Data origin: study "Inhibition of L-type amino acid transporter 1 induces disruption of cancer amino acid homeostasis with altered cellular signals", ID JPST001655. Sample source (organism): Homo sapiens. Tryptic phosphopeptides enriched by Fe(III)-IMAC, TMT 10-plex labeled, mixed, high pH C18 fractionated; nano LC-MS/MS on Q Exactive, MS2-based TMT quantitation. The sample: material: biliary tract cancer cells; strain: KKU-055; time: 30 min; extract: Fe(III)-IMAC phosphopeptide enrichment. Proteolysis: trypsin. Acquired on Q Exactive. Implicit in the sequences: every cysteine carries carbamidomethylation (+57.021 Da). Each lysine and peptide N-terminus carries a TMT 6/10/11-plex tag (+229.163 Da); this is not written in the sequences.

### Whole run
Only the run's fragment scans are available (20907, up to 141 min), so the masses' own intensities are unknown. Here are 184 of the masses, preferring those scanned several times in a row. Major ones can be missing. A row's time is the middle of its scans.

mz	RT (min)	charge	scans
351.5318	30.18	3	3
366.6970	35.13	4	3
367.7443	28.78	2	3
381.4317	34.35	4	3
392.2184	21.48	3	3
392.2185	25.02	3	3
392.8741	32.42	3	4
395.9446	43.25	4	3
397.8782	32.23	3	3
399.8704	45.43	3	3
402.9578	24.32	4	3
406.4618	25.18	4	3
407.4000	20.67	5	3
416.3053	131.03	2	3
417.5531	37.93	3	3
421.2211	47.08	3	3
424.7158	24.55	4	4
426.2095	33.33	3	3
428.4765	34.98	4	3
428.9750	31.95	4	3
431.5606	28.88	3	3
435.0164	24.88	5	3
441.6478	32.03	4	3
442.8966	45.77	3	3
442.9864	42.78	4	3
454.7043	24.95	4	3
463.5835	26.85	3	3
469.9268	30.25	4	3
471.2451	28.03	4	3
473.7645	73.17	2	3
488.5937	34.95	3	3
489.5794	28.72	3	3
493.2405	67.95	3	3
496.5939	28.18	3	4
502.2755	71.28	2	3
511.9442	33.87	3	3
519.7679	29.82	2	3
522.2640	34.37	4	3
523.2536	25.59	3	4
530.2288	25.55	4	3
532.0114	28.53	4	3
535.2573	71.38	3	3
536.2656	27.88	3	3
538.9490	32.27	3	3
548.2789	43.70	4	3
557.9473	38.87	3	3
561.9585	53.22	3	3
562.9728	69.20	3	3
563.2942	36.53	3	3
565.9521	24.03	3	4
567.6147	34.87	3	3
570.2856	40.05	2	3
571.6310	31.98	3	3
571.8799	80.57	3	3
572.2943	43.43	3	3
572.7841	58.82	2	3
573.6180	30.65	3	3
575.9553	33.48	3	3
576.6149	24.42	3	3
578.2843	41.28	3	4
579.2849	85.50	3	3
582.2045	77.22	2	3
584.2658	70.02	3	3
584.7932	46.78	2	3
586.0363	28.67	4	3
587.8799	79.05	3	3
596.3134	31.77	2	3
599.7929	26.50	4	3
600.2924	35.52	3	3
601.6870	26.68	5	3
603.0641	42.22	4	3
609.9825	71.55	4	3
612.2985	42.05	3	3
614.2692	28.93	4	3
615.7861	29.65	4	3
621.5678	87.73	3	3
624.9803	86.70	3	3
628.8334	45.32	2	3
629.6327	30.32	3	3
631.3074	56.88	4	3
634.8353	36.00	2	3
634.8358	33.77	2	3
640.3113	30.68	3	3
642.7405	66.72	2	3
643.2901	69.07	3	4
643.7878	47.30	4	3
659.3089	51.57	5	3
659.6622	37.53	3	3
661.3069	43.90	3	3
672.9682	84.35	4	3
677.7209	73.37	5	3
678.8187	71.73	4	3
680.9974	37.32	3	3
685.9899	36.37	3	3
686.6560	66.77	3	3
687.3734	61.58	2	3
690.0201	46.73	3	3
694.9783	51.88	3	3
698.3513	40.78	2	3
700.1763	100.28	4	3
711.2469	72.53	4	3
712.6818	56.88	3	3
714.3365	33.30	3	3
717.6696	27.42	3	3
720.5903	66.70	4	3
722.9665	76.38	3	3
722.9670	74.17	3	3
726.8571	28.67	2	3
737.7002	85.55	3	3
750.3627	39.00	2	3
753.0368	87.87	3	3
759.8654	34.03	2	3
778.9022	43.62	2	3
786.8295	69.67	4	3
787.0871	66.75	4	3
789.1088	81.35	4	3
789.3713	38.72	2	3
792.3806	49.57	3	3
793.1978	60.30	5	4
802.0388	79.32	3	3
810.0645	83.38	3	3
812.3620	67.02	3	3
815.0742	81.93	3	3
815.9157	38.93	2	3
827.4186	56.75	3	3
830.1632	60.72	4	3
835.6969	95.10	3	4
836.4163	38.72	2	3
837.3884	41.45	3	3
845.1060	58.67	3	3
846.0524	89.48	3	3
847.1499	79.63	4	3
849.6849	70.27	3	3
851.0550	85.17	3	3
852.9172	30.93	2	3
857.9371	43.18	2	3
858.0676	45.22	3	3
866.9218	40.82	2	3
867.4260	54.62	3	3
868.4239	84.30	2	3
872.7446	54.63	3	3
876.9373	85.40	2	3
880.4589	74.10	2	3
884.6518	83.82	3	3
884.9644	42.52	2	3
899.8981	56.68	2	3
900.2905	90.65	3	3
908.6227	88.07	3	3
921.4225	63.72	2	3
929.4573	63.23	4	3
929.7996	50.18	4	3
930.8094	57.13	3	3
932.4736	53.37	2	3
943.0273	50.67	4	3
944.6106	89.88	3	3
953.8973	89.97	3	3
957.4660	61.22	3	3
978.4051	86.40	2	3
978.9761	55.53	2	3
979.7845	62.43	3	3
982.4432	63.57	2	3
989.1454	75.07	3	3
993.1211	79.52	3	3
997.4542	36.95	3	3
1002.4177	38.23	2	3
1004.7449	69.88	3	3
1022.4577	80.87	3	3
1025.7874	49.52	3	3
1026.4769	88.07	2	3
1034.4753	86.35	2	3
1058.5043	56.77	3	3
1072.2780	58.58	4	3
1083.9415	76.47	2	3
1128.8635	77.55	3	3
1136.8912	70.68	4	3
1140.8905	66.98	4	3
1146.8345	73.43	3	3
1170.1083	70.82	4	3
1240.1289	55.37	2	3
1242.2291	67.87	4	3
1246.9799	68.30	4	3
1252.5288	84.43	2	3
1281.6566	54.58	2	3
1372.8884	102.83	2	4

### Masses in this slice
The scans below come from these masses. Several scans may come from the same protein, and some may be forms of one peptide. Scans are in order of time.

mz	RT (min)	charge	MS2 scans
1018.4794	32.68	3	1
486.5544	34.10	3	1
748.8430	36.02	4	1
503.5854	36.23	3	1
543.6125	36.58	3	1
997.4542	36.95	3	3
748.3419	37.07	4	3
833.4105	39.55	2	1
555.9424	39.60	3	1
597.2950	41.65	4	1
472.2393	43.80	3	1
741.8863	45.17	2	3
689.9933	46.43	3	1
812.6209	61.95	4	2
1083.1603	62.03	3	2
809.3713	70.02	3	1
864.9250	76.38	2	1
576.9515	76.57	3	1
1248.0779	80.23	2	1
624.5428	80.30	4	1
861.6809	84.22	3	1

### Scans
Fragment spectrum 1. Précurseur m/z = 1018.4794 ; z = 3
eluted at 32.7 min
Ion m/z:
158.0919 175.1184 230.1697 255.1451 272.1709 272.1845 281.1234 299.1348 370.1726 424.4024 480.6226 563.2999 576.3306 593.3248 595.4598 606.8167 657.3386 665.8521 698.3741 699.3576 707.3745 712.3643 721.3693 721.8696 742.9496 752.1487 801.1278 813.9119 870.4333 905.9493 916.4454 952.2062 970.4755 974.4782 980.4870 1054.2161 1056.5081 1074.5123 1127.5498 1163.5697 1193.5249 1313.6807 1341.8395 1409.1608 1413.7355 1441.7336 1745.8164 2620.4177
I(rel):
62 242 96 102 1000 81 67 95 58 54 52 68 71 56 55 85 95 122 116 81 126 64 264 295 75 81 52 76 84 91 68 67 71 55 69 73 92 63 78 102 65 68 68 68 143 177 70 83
Leading candidate: SQNRPQGQSTQPSNAAGTNTTSAST[Phospho]PR
Reliability: 0.55
Not ruled out: SQNRPQGQSTQPSNAAGTNTTS[Phospho]ASTPR (prob. 0.10); SQNRPQGQSTQPSNAAGTNTT[Phospho]SASTPR (prob. 0.10); SQNRPQGQSTQPSNAAGTNT[Phospho]TSASTPR (prob. 0.10)
Same sequence; the site is what is uncertain.
Protein: Ubiquilin-2 (UBQLN2, Q9UHD9)
Labelled peaks under the best match:
158.09	y(1)-NH3
175.12	y(1)
230.17	tag ion
255.15	y(2)-NH3
272.17	y(2)
281.12	int(PSN-H2O)
299.13	int(PSN)
370.17	int(PSNA)
563.30	b(8) 2+
606.82	b(9) 2+
657.34	b(10) 2+
698.37	b(4)-NH3
712.36	b(11)-H2O 2+
721.37	b(11) 2+
721.87	b(11) 2+ isotope
870.43	b(14) 2+
905.95	b(15) 2+
916.45	y(9)-H3PO4
1074.51	y(11)-H3PO4
1313.68	b(10)
1413.74	a(11)
1441.73	b(11)

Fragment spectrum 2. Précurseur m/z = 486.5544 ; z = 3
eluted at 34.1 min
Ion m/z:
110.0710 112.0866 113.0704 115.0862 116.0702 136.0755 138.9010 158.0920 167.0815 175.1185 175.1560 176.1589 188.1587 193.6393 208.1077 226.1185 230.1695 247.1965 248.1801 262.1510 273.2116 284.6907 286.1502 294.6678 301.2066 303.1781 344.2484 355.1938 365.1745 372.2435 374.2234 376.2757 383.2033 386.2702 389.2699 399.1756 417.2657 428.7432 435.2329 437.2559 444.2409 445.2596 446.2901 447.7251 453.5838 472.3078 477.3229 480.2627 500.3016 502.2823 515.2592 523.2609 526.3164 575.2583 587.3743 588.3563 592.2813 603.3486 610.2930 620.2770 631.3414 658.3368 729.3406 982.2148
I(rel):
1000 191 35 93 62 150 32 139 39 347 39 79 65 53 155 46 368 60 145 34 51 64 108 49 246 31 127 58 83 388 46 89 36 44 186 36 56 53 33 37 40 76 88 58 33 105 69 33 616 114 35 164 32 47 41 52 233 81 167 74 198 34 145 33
Leading candidate: AAQMHS[Phospho]GYQR
Reliability: 0.99
Not ruled out: none found
Protein: RNA-binding protein 14 (RBM14, Q96PK6)
Labelled peaks:
110.07	imm. H
112.09	imm. R-NH3
136.08	imm. Y
158.09	y(1)-NH3
175.12	y(1)
230.17	tag ion
273.21	a(1)
286.15	y(2)-NH3
301.21	b(1)
303.18	y(2)
344.25	a(2)
365.17	y(6)-H3PO4 2+
372.24	b(2)
447.73	b(7)-H3PO4 2+
472.31	a(3)
500.30	b(3)
523.26	y(4)
592.28	y(5)-H3PO4
603.35	a(4)
631.34	b(4)
729.34	y(6)-H3PO4

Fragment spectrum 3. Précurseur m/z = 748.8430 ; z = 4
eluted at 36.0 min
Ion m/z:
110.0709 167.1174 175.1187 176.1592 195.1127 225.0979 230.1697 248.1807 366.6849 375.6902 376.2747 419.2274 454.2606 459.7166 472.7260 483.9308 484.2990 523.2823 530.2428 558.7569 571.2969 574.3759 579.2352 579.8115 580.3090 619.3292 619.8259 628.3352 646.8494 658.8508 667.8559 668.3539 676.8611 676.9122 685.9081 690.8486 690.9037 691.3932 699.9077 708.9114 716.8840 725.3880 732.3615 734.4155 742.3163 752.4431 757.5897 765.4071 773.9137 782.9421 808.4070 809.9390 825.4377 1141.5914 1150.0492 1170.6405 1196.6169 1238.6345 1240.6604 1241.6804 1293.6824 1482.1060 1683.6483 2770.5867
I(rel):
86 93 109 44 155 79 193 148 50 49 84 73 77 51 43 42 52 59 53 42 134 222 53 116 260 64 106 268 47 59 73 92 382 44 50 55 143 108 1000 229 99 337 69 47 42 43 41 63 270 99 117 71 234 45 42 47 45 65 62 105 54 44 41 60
Leading candidate: SHS[Phospho]GTS[Phospho]PDNTAPPPPPPRPQPSHSR at M+2
Reliability: 0.50
Not ruled out: SHS[Phospho]GT[Phospho]SPDNTAPPPPPPRPQPSHSR at M+2 (prob. 0.10); SHSGT[Phospho]S[Phospho]PDNTAPPPPPPRPQPSHSR at M+2 (prob. 0.10); S[Phospho]HSGTS[Phospho]PDNTAPPPPPPRPQPSHSR at M+2 (prob. 0.05)
Same sequence; the site is what is uncertain.
Protein: RalBP1-associated Eps domain-containing protein 1 (REPS1, Q96D71), if the peptide is right
Labelled peaks under the best match:
110.07	imm. H
167.12	int(PP-CO)
175.12	y(1)
195.11	int(PP)
225.10	int(SH)
230.17	tag ion
419.23	y(11) 3+
454.26	b(2)
483.93	y(13) 3+
523.28	b(3)-H3PO4
571.30	y(10)-NH3 2+
579.81	y(10) 2+
580.31	b(4)-H3PO4
619.33	y(11)-H2O 2+
619.83	y(11)-NH3 2+
628.34	y(11) 2+
667.86	y(12)-H2O 2+
668.35	y(12)-NH3 2+
676.86	y(12) 2+
725.39	y(13) 2+
765.41	y(14)-NH3 2+
773.91	y(14) 2+
808.41	y(7)
1141.59	y(10)-NH3
1238.63	y(11)-NH3

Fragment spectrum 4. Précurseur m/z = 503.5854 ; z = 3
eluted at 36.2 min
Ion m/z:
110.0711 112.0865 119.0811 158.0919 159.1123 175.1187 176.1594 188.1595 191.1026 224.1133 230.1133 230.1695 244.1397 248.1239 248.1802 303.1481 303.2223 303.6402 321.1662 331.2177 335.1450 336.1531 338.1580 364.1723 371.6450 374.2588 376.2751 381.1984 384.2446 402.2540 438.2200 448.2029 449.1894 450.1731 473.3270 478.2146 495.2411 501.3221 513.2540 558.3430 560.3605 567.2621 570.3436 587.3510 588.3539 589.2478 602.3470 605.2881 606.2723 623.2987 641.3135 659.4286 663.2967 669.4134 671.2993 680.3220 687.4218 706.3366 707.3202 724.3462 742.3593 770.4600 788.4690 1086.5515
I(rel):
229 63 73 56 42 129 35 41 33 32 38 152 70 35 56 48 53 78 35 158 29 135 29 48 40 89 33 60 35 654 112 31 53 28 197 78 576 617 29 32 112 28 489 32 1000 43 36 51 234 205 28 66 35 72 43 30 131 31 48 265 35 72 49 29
Leading candidate: TAVSVTQGGHS[Phospho]R
Reliability: 0.99
Not ruled out: none found
Protein: Pre-B-cell leukemia transcription factor 2 (PBX2, P40425)
Labelled peaks:
110.07	imm. H
112.09	imm. R-NH3
158.09	y(1)-NH3
175.12	y(1)
191.10	y(3)-H3PO4 2+
230.11	int(TQ)
230.17	tag ion
244.14	y(2)-H3PO4
248.12	y(5)-H3PO4 2+
303.22	a(1)
331.22	b(1)
374.26	a(2)
381.20	y(3)-H3PO4
384.24	b(2)-H2O
402.25	b(2)
438.22	y(4)-H3PO4
473.33	a(3)
495.24	y(5)-H3PO4
501.32	b(3)
560.36	a(4)
570.34	b(4)-H2O
588.35	b(4)
623.30	y(6)-H3PO4
659.43	a(5)
669.41	b(5)-H2O
687.42	b(5)
724.35	y(7)-H3PO4
770.46	b(6)-H2O
788.47	b(6)

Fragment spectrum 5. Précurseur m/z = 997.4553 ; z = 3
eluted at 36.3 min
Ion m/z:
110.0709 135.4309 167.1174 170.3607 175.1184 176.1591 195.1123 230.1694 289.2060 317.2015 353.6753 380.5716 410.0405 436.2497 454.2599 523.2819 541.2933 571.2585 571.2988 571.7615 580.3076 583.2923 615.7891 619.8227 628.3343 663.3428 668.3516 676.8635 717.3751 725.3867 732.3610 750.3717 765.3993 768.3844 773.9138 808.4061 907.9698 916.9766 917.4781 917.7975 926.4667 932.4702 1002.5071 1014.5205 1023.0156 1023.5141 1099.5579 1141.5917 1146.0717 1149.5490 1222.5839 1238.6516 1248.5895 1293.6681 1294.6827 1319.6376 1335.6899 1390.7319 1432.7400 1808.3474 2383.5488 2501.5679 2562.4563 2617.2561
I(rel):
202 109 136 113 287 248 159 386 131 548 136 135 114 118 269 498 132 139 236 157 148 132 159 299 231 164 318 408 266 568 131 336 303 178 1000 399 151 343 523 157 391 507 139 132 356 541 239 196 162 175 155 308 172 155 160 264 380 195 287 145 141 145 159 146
Leading candidate: SHSGT[Phospho]S[Phospho]PDNTAPPPPPPRPQPSHSR
Reliability: 0.65
Not ruled out: SHSGTS[Phospho]PDNT[Phospho]APPPPPPRPQPSHSR (prob. 0.20); SHS[Phospho]GTS[Phospho]PDNTAPPPPPPRPQPSHSR (prob. 0.10)
Same sequence; the site is what is uncertain.
Protein: RalBP1-associated Eps domain-containing protein 1 (REPS1, Q96D71)
Labelled peaks under the best match:
110.07	imm. H
167.12	int(PP-CO)
175.12	y(1)
195.11	int(PP)
230.17	tag ion
289.21	a(1)
317.20	b(1)
436.25	b(2)-H2O
454.26	b(2)
523.28	b(3)-H2O
541.29	b(3)
571.30	y(10)-NH3 2+
580.31	b(4)-H2O
583.29	y(5)
619.82	y(11)-NH3 2+
628.33	y(11) 2+
668.35	y(12)-NH3 2+
676.86	y(12) 2+
725.39	y(13) 2+
765.40	y(14)-NH3 2+
773.91	y(14) 2+
808.41	y(7)
907.97	y(17)-H2O 2+
916.98	y(17) 2+
917.48	y(17) 2+ isotope
1023.02	y(19) 2+
1023.51	y(19) 2+ isotope
1141.59	y(10)-NH3
1335.69	y(12)-NH3
1432.74	y(13)-NH3

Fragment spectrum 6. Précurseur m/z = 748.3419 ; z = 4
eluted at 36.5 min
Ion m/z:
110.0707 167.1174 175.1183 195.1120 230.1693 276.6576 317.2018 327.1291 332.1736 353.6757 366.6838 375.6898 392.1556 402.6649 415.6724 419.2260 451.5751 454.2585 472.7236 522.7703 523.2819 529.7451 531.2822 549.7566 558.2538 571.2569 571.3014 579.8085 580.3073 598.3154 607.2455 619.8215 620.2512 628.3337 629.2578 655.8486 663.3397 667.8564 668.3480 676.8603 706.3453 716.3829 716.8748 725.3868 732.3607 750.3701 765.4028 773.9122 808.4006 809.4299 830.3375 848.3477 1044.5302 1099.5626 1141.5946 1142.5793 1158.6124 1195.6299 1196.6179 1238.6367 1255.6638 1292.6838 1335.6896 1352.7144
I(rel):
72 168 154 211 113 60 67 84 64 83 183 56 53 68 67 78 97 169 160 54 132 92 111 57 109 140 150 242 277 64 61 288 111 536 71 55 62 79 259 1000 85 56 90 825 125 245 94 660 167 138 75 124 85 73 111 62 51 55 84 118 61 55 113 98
Leading candidate: SHSGT[Phospho]S[Phospho]PDNTAPPPPPPRPQPSHSR
Reliability: 0.50
Not ruled out: SHS[Phospho]GTS[Phospho]PDNTAPPPPPPRPQPSHSR (prob. 0.30); SHSGTS[Phospho]PDNT[Phospho]APPPPPPRPQPSHSR (prob. 0.05); SHS[Phospho]GT[Phospho]SPDNTAPPPPPPRPQPSHSR (prob. 0.05)
Same sequence; the site is what is uncertain.
Protein: RalBP1-associated Eps domain-containing protein 1 (REPS1, Q96D71)
Labelled peaks under the best match:
110.07	imm. H
167.12	int(PP-CO)
175.12	y(1)
195.11	int(PP)
230.17	tag ion
317.20	b(1)
327.13	int(PDN)
419.23	y(11) 3+
451.58	y(12) 3+
454.26	b(2)
522.77	y(9)-NH3 2+
523.28	b(3)-H2O
531.28	y(9) 2+
571.30	y(10)-NH3 2+
579.81	y(10) 2+
580.31	b(4)-H2O
598.32	b(4)
619.82	y(11)-NH3 2+
628.33	y(11) 2+
667.86	y(12)-H2O 2+
668.35	y(12)-NH3 2+
676.86	y(12) 2+
716.38	y(13)-H2O 2+
716.87	y(13)-NH3 2+
725.39	y(13) 2+
765.40	y(14)-NH3 2+
773.91	y(14) 2+
808.40	y(7)
809.43	y(15) 2+
848.35	b(6)-H3PO4
1044.53	y(9)-NH3
1158.61	y(10)
1238.64	y(11)-NH3
1255.66	y(11)
1335.69	y(12)-NH3
1352.71	y(12)

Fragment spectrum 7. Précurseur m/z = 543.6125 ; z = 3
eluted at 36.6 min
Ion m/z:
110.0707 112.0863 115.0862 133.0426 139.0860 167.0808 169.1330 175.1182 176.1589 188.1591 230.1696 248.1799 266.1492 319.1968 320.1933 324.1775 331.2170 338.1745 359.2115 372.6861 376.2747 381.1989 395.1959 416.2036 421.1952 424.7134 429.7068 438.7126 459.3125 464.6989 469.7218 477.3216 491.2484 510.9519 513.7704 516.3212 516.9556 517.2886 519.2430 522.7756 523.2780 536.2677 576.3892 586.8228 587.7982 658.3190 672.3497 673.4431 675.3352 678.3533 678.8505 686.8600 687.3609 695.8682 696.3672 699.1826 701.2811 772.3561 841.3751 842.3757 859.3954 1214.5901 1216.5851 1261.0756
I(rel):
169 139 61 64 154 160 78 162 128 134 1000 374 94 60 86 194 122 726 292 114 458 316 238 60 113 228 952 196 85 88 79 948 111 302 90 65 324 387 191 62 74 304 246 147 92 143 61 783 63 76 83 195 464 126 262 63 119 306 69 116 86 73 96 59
Leading candidate: ECRNS[Phospho]PVTK
Reliability: 0.99
Not ruled out: none found
Protein: Eukaryotic translation initiation factor 4E-binding protein 1 (EIF4EBP1, Q13541)
Labelled peaks:
112.09	imm. R-NH3
133.04	imm. C(cam)
230.17	tag ion
331.22	a(1)
338.17	b(3) 2+
359.21	b(1)
376.27	y(1)
395.20	b(4) 2+
429.71	b(5)-H3PO4 2+
459.31	y(2)-H2O
477.32	y(2)
491.25	a(2)
510.95	precursor-H3PO4 3+
519.24	b(2)
576.39	y(3)
586.82	y(8)-H3PO4 2+
658.32	b(3)-NH3
673.44	y(4)
675.34	b(3)
772.36	b(4)-NH3

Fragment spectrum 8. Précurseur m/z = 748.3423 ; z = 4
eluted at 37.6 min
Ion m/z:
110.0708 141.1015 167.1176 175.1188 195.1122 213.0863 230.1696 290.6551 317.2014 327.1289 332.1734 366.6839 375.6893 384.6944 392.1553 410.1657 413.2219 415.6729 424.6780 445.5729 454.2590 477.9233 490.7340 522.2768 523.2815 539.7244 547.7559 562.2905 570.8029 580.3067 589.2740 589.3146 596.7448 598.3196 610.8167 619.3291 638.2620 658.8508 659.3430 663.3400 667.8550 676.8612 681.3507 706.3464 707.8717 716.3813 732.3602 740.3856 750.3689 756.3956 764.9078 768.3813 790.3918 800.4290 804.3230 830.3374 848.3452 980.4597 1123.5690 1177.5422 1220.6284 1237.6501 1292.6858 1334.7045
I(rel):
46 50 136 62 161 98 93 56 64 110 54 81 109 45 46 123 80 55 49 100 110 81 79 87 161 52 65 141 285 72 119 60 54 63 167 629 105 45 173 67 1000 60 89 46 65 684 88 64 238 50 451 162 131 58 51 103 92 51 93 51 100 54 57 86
Leading candidate: SHS[Phospho]GTSPDNTAPPPPPPRPQPS[Phospho]HSR
Reliability: 0.30
Not ruled out: SHSGTS[Phospho]PDNTAPPPPPPRPQPS[Phospho]HSR (prob. 0.20); SHS[Phospho]GTSPDNTAPPPPPPRPQPSHS[Phospho]R (prob. 0.20); SHSGTS[Phospho]PDNTAPPPPPPRPQPSHS[Phospho]R (prob. 0.15)
Same sequence; the site is what is uncertain.
Protein: RalBP1-associated Eps domain-containing protein 1 (REPS1, Q96D71)
Labelled peaks under the best match:
110.07	imm. H
167.12	int(PP-CO)
175.12	y(1)
195.11	int(PP)
213.09	int(PD)
230.17	tag ion
290.66	b(4)-H3PO4 2+
317.20	b(1)
327.13	int(PDN)
384.69	b(6)-H3PO4 2+
424.68	b(6)-H2O 2+
454.26	b(2)
490.73	b(8)-H3PO4 2+
522.28	y(9)-H3PO4 2+
523.28	b(3)-H3PO4
539.72	b(8) 2+
547.76	b(9)-H3PO4 2+
570.80	y(10)-H3PO4 2+
580.31	b(4)-H3PO4
596.74	b(9) 2+
619.33	y(11)-H3PO4 2+
638.26	b(10)-H2O 2+
667.86	y(12)-H3PO4 2+
681.35	b(5)-H3PO4
716.38	y(13)-H3PO4 2+
764.91	y(14)-H3PO4 2+
768.38	b(6)-H3PO4
790.39	y(7)-H3PO4
800.43	y(15)-H3PO4 2+
848.35	b(6)-H2O
980.46	b(8)-H3PO4
1237.65	y(11)-H3PO4
1334.70	y(12)-H3PO4

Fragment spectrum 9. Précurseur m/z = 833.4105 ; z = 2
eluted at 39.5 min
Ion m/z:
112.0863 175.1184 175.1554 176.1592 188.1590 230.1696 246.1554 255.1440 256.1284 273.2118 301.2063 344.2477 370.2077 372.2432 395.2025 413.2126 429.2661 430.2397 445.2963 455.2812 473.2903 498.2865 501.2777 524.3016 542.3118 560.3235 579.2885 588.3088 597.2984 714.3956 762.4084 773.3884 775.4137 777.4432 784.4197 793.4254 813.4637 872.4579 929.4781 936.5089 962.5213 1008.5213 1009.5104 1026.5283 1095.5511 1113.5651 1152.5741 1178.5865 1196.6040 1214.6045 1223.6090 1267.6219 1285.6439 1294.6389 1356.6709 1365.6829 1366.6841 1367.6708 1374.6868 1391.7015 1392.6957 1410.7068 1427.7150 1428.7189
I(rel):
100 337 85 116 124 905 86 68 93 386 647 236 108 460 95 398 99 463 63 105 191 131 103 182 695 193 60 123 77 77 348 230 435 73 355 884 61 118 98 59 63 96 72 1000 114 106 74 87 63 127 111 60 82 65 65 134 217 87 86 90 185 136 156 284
Leading candidate: AATS[Phospho]PGVGQSAPGTR
Reliability: 0.98
Not ruled out: none found
Protein: Protein Jade-1 (JADE1, Q6IE81)
Labelled peaks:
112.09	imm. R-NH3
175.12	y(1)
230.17	tag ion
256.13	int(SAP)
273.21	a(1)
301.21	b(1)
344.25	a(2)
372.24	b(2)
413.21	y(4)-NH3
430.24	y(4)
445.30	a(3)
455.28	b(3)-H2O
473.29	b(3)
501.28	y(5)
542.31	b(4)-H3PO4
588.31	y(6)
773.39	y(8)
784.42	precursor-H3PO4 2+
872.46	y(9)
929.48	y(10)
1008.52	y(11)-H2O
1009.51	y(11)-NH3
1026.53	y(11)
1095.55	y(12)-H3PO4
1196.60	y(13)-H3PO4

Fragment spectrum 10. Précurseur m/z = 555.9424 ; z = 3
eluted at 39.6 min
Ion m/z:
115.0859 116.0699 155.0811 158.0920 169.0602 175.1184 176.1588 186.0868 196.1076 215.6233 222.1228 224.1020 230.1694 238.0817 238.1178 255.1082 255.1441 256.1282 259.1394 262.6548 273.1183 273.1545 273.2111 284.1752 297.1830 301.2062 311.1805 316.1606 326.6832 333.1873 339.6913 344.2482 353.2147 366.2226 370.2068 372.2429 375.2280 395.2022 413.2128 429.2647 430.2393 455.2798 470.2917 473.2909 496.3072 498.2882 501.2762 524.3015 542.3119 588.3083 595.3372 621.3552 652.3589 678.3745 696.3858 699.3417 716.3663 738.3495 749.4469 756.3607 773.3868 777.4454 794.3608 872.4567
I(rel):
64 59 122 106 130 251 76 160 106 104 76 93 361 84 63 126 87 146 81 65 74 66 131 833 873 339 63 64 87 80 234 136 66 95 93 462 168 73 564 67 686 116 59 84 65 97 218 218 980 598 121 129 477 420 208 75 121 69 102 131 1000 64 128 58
Same neutral mass as scan 9, at another charge and at about the same time. The peaks in common include scan 9's b(2), b(3), y(1), y(4), y(5), y(6), y(8) and y(9).
Leading candidate: AATS[Phospho]PGVGQSAPGTR
Reliability: 0.98
Not ruled out: none found
Protein: Protein Jade-1 (JADE1, Q6IE81)
Labelled peaks:
155.08	int(PG)
158.09	y(1)-NH3
175.12	y(1)
186.09	int(GQ)
215.62	y(4) 2+
230.17	tag ion
238.12	int(SAP-H2O)
255.11	int(GQS-H2O)
256.13	int(SAP)
259.14	y(2)-NH3
273.12	int(GQS)
273.21	a(1)
301.21	b(1)
316.16	y(3)-NH3
333.19	y(3)
344.25	a(2)
372.24	b(2)
413.21	y(4)-NH3
430.24	y(4)
455.28	b(3)-H2O
473.29	b(3)
501.28	y(5)
542.31	b(4)-H3PO4
588.31	y(6)
696.39	b(6)-H3PO4
699.34	y(7)-NH3
716.37	y(7)
756.36	y(8)-NH3
773.39	y(8)
794.36	b(6)
872.46	y(9)

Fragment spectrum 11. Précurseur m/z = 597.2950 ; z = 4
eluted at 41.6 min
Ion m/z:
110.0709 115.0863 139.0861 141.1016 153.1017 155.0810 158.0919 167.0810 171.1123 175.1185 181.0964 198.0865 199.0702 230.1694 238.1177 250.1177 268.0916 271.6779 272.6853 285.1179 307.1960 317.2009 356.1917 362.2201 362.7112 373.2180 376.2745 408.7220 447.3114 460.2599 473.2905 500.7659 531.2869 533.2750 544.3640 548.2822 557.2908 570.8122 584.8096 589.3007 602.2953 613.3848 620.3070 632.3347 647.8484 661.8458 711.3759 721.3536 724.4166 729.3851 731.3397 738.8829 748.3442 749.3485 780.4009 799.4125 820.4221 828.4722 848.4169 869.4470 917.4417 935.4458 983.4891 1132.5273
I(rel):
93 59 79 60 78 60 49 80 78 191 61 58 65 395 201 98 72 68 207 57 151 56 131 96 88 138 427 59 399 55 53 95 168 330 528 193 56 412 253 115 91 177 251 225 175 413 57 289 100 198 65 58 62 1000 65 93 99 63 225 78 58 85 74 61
Leading candidate: TEEARPSPAPGPGT[Phospho]PTGTPTR
Reliability: 0.99
Not ruled out: none found
Protein: TBC1 domain family member 10B (TBC1D10B, Q4KMP7)
Labelled peaks:
158.09	y(1)-NH3
175.12	y(1)
230.17	tag ion
356.19	y(3)-NH3
373.22	y(3)
408.72	b(5) 2+
460.26	b(2)
500.77	b(7) 2+
531.29	y(5)
584.81	b(9) 2+
589.30	b(3)
632.33	y(6)
661.85	b(11) 2+
711.38	y(7)-H2O
729.39	y(7)
738.88	b(13) 2+
780.40	b(14)-H3PO4 2+
799.41	b(5)-NH3
869.45	y(9)-H3PO4
983.49	b(7)-NH3

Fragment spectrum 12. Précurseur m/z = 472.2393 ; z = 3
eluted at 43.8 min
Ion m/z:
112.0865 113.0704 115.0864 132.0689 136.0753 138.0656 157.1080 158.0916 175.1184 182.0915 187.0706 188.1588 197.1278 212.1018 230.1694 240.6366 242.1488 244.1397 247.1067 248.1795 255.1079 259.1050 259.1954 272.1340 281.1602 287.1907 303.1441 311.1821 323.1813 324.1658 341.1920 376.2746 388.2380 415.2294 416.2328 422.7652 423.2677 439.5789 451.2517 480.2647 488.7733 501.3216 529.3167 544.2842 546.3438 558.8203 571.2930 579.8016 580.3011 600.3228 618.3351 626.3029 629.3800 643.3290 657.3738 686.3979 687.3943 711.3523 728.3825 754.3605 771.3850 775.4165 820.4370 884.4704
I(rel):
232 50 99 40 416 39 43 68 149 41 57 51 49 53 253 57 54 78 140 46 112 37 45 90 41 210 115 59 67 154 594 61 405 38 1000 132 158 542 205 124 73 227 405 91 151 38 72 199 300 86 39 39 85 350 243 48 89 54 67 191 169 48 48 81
Leading candidate: GELQYRPS[Phospho]R
Reliability: 0.99
Not ruled out: none found
Protein: TBC1 domain family member 10B (TBC1D10B, Q4KMP7)
Labelled peaks:
112.09	imm. R-NH3
136.08	imm. Y
157.11	y(1)-H2O
158.09	y(1)-NH3
175.12	y(1)
230.17	tag ion
242.15	int(LQ)
244.14	y(2)-H3PO4
259.20	a(1)
287.19	b(1)
341.19	y(3)-H3PO4
388.24	a(2)
416.23	b(2)
439.58	precursor-H3PO4 3+
451.25	y(7)-H3PO4 2+
480.26	b(6)-NH3 2+
488.77	b(6) 2+
501.32	a(3)
529.32	b(3)
629.38	a(4)
657.37	b(4)
820.44	b(5)

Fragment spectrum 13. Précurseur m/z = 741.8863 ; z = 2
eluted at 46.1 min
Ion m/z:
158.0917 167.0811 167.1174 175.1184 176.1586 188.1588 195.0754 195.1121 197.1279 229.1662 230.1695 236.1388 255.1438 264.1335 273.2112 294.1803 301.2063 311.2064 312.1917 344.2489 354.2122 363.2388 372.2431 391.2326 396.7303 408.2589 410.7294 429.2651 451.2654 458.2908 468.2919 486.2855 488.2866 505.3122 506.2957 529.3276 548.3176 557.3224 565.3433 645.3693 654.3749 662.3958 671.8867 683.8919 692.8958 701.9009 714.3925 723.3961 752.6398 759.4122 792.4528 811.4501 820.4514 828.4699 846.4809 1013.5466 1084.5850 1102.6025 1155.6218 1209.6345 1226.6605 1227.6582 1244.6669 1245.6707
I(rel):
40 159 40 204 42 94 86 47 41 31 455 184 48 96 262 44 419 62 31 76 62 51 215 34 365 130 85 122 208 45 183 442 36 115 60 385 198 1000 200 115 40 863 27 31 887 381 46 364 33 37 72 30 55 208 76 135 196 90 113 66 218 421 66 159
Leading candidate: AAGGAPS[Phospho]PPPPVR
Reliability: 0.99
Not ruled out: none found
Protein: TBC1 domain family member 10B (TBC1D10B, Q4KMP7)
Labelled peaks:
158.09	y(1)-NH3
167.12	int(PP-CO)
175.12	y(1)
195.11	int(PP)
197.13	int(PV)
230.17	tag ion
273.21	a(1)
294.18	int(PPV)
301.21	b(1)
344.25	a(2)
354.21	y(3)-NH3
372.24	b(2)
391.23	int(PPPV)
429.27	b(3)
451.27	y(4)-NH3
458.29	a(4)
468.29	y(4)
486.29	b(4)
488.29	int(PPPPV)
529.33	a(5)
548.32	y(5)-NH3
557.32	b(5)
565.34	y(5)
645.37	y(6)-NH3
654.37	b(6)
662.40	y(6)
692.90	precursor-H3PO4 2+
723.40	b(7)-H3PO4
820.45	b(8)-H3PO4
828.47	y(8)-H3PO4
1013.55	y(11)-H3PO4
1084.59	y(12)-H3PO4

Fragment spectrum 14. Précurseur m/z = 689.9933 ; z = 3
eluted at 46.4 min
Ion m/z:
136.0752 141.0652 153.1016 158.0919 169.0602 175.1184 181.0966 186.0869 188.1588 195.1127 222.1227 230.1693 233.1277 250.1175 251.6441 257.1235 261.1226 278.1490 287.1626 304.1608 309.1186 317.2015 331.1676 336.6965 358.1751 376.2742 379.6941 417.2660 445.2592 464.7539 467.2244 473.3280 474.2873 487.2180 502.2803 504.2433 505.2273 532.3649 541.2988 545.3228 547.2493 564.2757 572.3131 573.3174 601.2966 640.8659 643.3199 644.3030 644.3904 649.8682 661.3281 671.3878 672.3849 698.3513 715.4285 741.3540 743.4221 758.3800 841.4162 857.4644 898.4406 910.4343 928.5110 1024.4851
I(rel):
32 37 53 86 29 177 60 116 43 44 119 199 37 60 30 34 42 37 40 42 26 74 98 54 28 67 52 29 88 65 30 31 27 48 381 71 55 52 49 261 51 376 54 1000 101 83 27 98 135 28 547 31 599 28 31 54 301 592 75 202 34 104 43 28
Leading candidate: SQGAVANANST[Phospho]PPPYER
Reliability: 0.90
Not ruled out: SQGAVANANS[Phospho]TPPPYER (prob. 0.10)
Same sequence; the site is what is uncertain.
Protein: RNA-binding protein 14 (RBM14, Q96PK6)
Labelled peaks under the best match:
136.08	imm. Y
158.09	y(1)-NH3
175.12	y(1)
186.09	int(QG)
195.11	int(PP)
230.17	tag ion
233.13	int(PY-CO)
257.12	int(QGA)
261.12	int(PY)
304.16	y(2)
317.20	b(1)
331.17	y(5) 2+
358.18	int(PPY)
379.69	y(6) 2+
417.27	a(2)
445.26	b(2)
467.22	y(3)
474.29	a(3)
487.22	int(PPYE)
502.28	b(3)
545.32	a(4)
547.25	y(4)-NH3
564.28	y(4)
573.32	b(4)
643.32	y(5)-H2O
644.30	y(5)-NH3
644.39	a(5)
661.33	y(5)
672.38	b(5)
715.43	a(6)
741.35	y(6)-NH3
743.42	b(6)
758.38	y(6)
841.42	y(7)-H3PO4
857.46	b(7)

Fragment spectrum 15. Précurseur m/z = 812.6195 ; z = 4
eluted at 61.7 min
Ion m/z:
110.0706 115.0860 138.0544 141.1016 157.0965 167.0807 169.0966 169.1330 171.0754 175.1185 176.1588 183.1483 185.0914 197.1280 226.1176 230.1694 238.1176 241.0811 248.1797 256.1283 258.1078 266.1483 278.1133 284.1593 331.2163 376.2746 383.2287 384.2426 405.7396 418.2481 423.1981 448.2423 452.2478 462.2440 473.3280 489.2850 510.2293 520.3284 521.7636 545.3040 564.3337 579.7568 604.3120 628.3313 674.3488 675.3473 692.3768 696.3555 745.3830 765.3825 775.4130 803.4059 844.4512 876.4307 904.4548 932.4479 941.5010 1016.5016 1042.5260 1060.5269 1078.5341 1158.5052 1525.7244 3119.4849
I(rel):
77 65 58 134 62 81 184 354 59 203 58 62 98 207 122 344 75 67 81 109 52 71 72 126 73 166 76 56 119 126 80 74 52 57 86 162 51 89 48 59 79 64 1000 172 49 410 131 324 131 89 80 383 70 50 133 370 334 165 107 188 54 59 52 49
Leading candidate: TSADAQEPASPVVSPQQS[Phospho]PPTS[Phospho]PHTWR
Reliability: 0.55
Not ruled out: TSADAQEPAS[Phospho]PVVSPQQSPPTS[Phospho]PHTWR (prob. 0.15); TSADAQEPASPVVS[Phospho]PQQSPPTS[Phospho]PHTWR (prob. 0.15)
Same sequence; the site is what is uncertain.
Protein: RalBP1-associated Eps domain-containing protein 1 (REPS1, Q96D71)
Labelled peaks under the best match:
110.07	imm. H
141.10	int(PA-CO)
157.10	int(SP-CO)
167.08	int(SP-H2O)
169.10	int(PA)
169.13	int(PV-CO)
175.12	y(1)
185.09	int(SP)
197.13	int(PV)
226.12	int(PQ)
230.17	tag ion
238.12	int(PAS-H2O)
256.13	int(PAS)
258.11	int(QE)
266.15	int(SPV-H2O)
284.16	int(SPV)
331.22	b(1)
383.23	int(SPVV)
418.25	b(2)
452.25	int(PASPV)
462.24	y(3)
489.29	b(3)
579.76	y(9) 2+
604.31	b(4)
675.35	b(5)
696.36	y(5)
765.38	y(6)-H3PO4
775.41	a(6)
803.41	b(6)
904.45	a(7)
932.45	b(7)
1060.53	y(9)-H3PO4
1158.51	y(9)

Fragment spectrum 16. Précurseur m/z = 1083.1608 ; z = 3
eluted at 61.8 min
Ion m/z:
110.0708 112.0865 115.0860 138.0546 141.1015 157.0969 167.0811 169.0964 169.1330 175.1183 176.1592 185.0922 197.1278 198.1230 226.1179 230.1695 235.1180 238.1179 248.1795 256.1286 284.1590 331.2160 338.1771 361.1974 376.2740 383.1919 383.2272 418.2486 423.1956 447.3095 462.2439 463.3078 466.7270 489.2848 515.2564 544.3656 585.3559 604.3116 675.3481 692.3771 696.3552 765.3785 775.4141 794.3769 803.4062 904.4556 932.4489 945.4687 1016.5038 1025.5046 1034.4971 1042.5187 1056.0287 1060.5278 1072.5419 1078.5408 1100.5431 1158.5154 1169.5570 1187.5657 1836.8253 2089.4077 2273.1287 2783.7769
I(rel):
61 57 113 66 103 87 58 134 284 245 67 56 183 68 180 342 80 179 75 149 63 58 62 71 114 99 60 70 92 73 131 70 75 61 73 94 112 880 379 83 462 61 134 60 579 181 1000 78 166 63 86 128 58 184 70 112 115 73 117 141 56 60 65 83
Leading candidate: TSADAQEPASPVVSPQQS[Phospho]PPTS[Phospho]PHTWR
Reliability: 0.80
Not ruled out: TSADAQEPASPVVS[Phospho]PQQSPPTS[Phospho]PHTWR (prob. 0.15)
Same sequence; the site is what is uncertain.
Protein: RalBP1-associated Eps domain-containing protein 1 (REPS1, Q96D71)
Labelled peaks under the best match:
110.07	imm. H
112.09	imm. R-NH3
141.10	int(PA-CO)
157.10	int(SP-CO)
167.08	int(SP-H2O)
169.10	int(PA)
169.13	int(PV-CO)
175.12	y(1)
185.09	int(SP)
197.13	int(PV)
198.12	int(PQ-CO)
226.12	int(PQ)
230.17	tag ion
235.12	int(PH)
238.12	int(PAS-H2O)
256.13	int(PAS)
284.16	int(SPV)
331.22	b(1)
361.20	y(2)
383.19	y(6)-H3PO4 2+
383.23	int(SPVV)
418.25	b(2)
462.24	y(3)
489.28	b(3)
604.31	b(4)
675.35	b(5)
696.36	y(5)
765.38	y(6)-H3PO4
775.41	a(6)
803.41	b(6)
904.46	a(7)
932.45	b(7)
1060.53	y(9)-H3PO4
1072.54	a(9)
1100.54	b(9)
1158.52	y(9)
1169.56	b(10)-H2O
1187.57	b(10)

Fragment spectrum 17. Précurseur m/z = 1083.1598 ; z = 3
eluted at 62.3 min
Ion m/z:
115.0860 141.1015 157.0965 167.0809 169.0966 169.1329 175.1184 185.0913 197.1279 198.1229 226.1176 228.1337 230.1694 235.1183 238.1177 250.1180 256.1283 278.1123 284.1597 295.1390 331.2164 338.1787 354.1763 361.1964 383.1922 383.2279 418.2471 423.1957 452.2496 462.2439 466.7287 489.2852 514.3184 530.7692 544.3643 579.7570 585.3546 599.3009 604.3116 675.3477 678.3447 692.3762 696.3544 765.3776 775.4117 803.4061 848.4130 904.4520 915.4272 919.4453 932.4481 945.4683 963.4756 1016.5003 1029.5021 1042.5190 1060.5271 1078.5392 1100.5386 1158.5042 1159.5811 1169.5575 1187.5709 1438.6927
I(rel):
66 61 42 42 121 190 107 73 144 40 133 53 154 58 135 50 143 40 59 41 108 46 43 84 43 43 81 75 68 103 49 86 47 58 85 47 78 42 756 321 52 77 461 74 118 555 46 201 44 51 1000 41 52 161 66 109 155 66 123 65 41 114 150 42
Leading candidate: TSADAQEPASPVVSPQQS[Phospho]PPTS[Phospho]PHTWR
Reliability: 0.90
Not ruled out: TSADAQEPASPVVS[Phospho]PQQSPPTS[Phospho]PHTWR (prob. 0.05)
Same sequence; the site is what is uncertain.
Protein: RalBP1-associated Eps domain-containing protein 1 (REPS1, Q96D71)
Labelled peaks under the best match:
141.10	int(PA-CO)
157.10	int(SP-CO)
167.08	int(SP-H2O)
169.10	int(PA)
169.13	int(PV-CO)
175.12	y(1)
185.09	int(SP)
197.13	int(PV)
198.12	int(PQ-CO)
226.12	int(PQ)
230.17	tag ion
235.12	int(PH)
238.12	int(PAS-H2O)
256.13	int(PAS)
284.16	int(SPV)
331.22	b(1)
354.18	int(PQQ)
361.20	y(2)
383.19	y(6)-H3PO4 2+
383.23	int(SPVV)
418.25	b(2)
452.25	int(PASPV)
462.24	y(3)
489.29	b(3)
530.77	y(9)-H3PO4 2+
579.76	y(9) 2+
599.30	y(4)
604.31	b(4)
675.35	b(5)
678.34	y(5)-H2O
696.35	y(5)
765.38	y(6)-H3PO4
775.41	a(6)
803.41	b(6)
904.45	a(7)
915.43	b(7)-NH3
932.45	b(7)
963.48	y(8)-H3PO4
1029.50	b(8)
1060.53	y(9)-H3PO4
1100.54	b(9)
1158.50	y(9)
1159.58	a(10)
1169.56	b(10)-H2O
1187.57	b(10)

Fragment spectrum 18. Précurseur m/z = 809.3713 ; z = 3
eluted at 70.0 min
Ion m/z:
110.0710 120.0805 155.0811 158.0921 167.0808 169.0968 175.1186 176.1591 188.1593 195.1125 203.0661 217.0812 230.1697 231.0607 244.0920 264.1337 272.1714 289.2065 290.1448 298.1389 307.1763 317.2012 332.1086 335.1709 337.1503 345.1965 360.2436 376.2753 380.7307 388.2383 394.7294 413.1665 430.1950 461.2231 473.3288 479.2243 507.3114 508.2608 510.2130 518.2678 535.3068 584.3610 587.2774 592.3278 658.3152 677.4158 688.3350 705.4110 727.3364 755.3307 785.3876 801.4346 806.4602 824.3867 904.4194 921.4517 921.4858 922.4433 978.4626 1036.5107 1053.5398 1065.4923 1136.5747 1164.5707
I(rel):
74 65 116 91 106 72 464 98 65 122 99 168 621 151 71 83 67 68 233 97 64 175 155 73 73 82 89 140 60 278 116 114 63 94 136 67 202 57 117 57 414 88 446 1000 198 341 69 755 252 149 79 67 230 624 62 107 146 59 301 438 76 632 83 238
Leading candidate: SAFGLTDDQVSGPPS[Phospho]APAEDR
Reliability: 0.99
Not ruled out: none found
Protein: Protein TFG (TFG, Q92734)
Labelled peaks:
120.08	imm. F
155.08	int(GP)
158.09	y(1)-NH3
169.10	int(AP)
175.12	y(1)
195.11	int(PP)
203.07	int(DD-CO)
217.08	int(TD)
230.17	tag ion
231.06	int(DD)
244.09	int(DQ)
289.21	a(1)
290.14	y(2)
298.14	int(PAE)
317.20	b(1)
332.11	int(TDD)
360.24	a(2)
388.24	b(2)
413.17	int(PAED)
430.20	int(DQVS)
461.22	y(9)-H3PO4 2+
507.31	a(3)
510.21	y(9) 2+
535.31	b(3)
587.28	y(5)
592.33	b(4)
658.32	y(6)
677.42	a(5)
705.41	b(5)
727.34	y(7)-H3PO4
806.46	b(6)
824.39	y(8)-H3PO4
921.49	b(7)
978.46	y(10)-H3PO4
1036.51	b(8)
1065.49	y(11)-H3PO4
1136.57	a(9)
1164.57	b(9)

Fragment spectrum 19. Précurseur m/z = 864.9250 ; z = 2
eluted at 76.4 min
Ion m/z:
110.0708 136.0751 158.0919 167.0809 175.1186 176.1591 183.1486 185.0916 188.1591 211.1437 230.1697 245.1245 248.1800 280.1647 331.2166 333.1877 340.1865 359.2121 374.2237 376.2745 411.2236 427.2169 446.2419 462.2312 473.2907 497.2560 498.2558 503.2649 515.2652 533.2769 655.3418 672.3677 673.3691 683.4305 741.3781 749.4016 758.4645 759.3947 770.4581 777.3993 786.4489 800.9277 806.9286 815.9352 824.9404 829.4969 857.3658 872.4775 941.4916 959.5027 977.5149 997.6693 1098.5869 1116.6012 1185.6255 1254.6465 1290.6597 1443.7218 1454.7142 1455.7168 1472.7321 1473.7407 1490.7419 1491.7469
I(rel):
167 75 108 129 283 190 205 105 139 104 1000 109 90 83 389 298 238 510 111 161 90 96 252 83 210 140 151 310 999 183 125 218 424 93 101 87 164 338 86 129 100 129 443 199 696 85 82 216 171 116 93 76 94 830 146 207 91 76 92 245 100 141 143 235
Leading candidate: ESS[Phospho]PFLSPLEASR
Reliability: 0.95
Not ruled out: none found
Protein: Solute carrier family 12 member 4 (SLC12A4, Q9UP95)
Labelled peaks:
158.09	y(1)-NH3
167.08	int(SP-H2O)
175.12	y(1)
183.15	int(PL-CO)
185.09	int(SP)
211.14	int(PL)
230.17	tag ion
245.12	y(2)-NH3
331.22	a(1)
333.19	y(3)
340.19	int(PLE)
359.21	b(1)
411.22	int(PLEA)
427.22	int(SPLE)
446.24	b(2)
462.23	y(4)
498.26	int(PLEAS)
515.27	b(3)-H3PO4
655.34	y(6)-NH3
672.37	y(6)
741.38	y(7)-H2O
759.39	y(7)
815.94	precursor-H3PO4 2+
857.37	b(5)
872.48	y(8)
959.50	b(7)-H3PO4
1098.59	y(10)-H2O
1116.60	y(10)
1185.63	y(11)-H3PO4

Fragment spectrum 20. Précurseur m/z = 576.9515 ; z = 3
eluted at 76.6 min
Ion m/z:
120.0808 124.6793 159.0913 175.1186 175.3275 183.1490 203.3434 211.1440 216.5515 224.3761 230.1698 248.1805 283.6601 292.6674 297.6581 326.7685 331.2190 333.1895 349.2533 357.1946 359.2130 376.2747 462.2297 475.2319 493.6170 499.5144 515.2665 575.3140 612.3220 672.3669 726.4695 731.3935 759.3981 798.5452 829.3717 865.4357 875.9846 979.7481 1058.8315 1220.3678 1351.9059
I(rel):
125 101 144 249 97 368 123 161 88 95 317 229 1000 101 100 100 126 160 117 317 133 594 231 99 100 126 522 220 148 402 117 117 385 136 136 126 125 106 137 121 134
Same neutral mass as scan 19, in a different charge state and at about the same time. The peaks in common include that scan's b(1), y(1), y(3), y(4), y(6) and y(7).
Leading candidate: ESS[Phospho]PFLSPLEASR
Reliability: 0.70
Not ruled out: ES[Phospho]SPFLSPLEASR (prob. 0.25)
Same sequence; the site is what is uncertain.
Protein: Solute carrier family 12 member 4 (SLC12A4, Q9UP95)
Labelled peaks under the best match:
120.08	imm. F
175.12	y(1)
230.17	tag ion
331.22	a(1)
333.19	y(3)
359.21	b(1)
462.23	y(4)
515.27	b(3)-H3PO4
575.31	y(5)
612.32	b(4)-H3PO4
672.37	y(6)
759.40	y(7)

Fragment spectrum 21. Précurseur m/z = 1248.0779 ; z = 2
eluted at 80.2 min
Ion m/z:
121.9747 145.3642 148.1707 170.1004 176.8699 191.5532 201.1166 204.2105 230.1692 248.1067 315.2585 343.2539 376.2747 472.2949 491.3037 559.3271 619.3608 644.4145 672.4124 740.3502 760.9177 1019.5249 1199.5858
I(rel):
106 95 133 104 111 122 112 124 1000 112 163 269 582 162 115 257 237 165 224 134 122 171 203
Leading candidate: LESLYS[Phospho]DEEDESAVGADK
Reliability: 0.60
Not ruled out: LESLYSDEEDES[Phospho]AVGADK (prob. 0.25)
Same sequence; the site is what is uncertain.
Protein: Solute carrier family 12 member 4 (SLC12A4, Q9UP95)
Labelled peaks under the best match:
230.17	tag ion
315.26	a(1)
343.25	b(1)
376.27	y(1)
472.29	b(2)
491.30	y(2)
559.33	b(3)
619.36	y(4)
644.41	a(4)
672.41	b(4)
1019.52	b(7)-H3PO4

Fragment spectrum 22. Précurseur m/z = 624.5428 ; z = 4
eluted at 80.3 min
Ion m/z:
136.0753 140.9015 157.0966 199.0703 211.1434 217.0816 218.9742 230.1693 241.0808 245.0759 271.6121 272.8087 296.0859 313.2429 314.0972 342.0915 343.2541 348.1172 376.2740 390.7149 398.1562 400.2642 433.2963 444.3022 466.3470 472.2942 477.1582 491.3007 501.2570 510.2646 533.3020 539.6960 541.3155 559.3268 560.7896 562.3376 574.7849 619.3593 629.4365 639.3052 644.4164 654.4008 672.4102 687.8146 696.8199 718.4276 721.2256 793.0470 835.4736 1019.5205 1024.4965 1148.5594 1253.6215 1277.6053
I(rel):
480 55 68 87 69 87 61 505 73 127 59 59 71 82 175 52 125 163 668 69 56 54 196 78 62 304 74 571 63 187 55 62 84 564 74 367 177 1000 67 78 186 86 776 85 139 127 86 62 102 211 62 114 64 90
Leading candidate: LESLYS[Phospho]DEEDESAVGADK
Reliability: 0.99
Not ruled out: none found
Protein: Solute carrier family 12 member 4 (SLC12A4, Q9UP95)
Labelled peaks:
136.08	imm. Y
157.10	int(VG)
199.07	int(ES-H2O)
217.08	int(ES)
230.17	tag ion
245.08	int(DE)
343.25	b(1)
376.27	y(1)
444.30	a(2)
472.29	b(2)
491.30	y(2)
541.32	b(3)-H2O
559.33	b(3)
560.79	y(9) 2+
562.34	y(3)
619.36	y(4)
644.42	a(4)
654.40	b(4)-H2O
672.41	b(4)
718.43	y(5)
835.47	b(5)
1019.52	b(7)-H3PO4
1148.56	b(8)-H3PO4
1277.61	b(9)-H3PO4

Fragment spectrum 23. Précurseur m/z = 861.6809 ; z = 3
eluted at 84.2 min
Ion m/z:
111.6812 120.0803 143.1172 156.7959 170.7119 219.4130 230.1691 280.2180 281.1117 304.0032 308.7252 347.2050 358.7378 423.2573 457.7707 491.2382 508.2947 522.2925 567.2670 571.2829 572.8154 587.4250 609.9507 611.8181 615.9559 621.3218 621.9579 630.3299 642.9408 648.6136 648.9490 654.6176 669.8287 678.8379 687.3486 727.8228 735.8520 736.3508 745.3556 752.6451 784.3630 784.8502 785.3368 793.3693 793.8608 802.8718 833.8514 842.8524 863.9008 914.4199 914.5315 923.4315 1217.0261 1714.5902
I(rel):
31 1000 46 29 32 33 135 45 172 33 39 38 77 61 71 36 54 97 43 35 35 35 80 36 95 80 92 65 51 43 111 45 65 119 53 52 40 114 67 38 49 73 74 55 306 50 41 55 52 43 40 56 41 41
Leading candidate: unassigned

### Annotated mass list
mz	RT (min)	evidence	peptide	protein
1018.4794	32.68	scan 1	SQNRPQGQSTQPSNAAGTNTTSAST[Phospho]PR (site uncertain)	UBQLN2
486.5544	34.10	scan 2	AAQMHS[Phospho]GYQR	RBM14
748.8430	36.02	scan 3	SHS[Phospho]GTS[Phospho]PDNTAPPPPPPRPQPSHSR at M+2 (uncertain)	REPS1, if the peptide is right
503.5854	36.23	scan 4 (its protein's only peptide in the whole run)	TAVSVTQGGHS[Phospho]R	PBX2 (rests on one peptide)
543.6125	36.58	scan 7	ECRNS[Phospho]PVTK	EIF4EBP1
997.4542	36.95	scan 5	SHSGT[Phospho]S[Phospho]PDNTAPPPPPPRPQPSHSR (site uncertain)	REPS1
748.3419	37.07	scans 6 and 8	SHSGT[Phospho]S[Phospho]PDNTAPPPPPPRPQPSHSR (site uncertain)	REPS1
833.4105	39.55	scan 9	AATS[Phospho]PGVGQSAPGTR	JADE1
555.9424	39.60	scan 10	AATS[Phospho]PGVGQSAPGTR	JADE1
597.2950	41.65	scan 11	TEEARPSPAPGPGT[Phospho]PTGTPTR	TBC1D10B
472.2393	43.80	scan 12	GELQYRPS[Phospho]R	TBC1D10B
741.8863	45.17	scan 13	AAGGAPS[Phospho]PPPPVR	TBC1D10B
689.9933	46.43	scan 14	SQGAVANANST[Phospho]PPPYER (site uncertain)	RBM14
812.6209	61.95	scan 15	TSADAQEPASPVVSPQQS[Phospho]PPTS[Phospho]PHTWR (site uncertain)	REPS1
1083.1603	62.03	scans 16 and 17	TSADAQEPASPVVSPQQS[Phospho]PPTS[Phospho]PHTWR (site uncertain)	REPS1
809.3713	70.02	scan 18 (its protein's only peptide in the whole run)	SAFGLTDDQVSGPPS[Phospho]APAEDR	TFG (rests on one peptide)
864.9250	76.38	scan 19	ESS[Phospho]PFLSPLEASR	SLC12A4
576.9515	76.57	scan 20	ESS[Phospho]PFLSPLEASR (site uncertain)	SLC12A4
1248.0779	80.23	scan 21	LESLYS[Phospho]DEEDESAVGADK (site uncertain)	SLC12A4
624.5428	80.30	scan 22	LESLYS[Phospho]DEEDESAVGADK	SLC12A4
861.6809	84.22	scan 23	unknown	-

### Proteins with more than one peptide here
- Scans 2 and 14: 2 peptides of RNA-binding protein 14 (RBM14, Q96PK6). These scans cover residues 562-578 and 658-667 of its 669 residues.
- Scans 5, 6, 8, 15, 16 and 17: 2 peptides of RalBP1-associated Eps domain-containing protein 1 (REPS1, Q96D71). These scans cover residues 153-179 and 535-559 of its 796 residues. Scan 3 may belong here too.
- Scans 11, 12 and 13: 3 peptides of TBC1 domain family member 10B (TBC1D10B, Q4KMP7). These scans cover residues 135-155, 626-634 and 672-684 of its 808 residues.
- Scans 19, 20, 21 and 22: 2 peptides of Solute carrier family 12 member 4 (SLC12A4, Q9UP95). These scans cover residues 45-57 and 962-979 of its 1085 residues.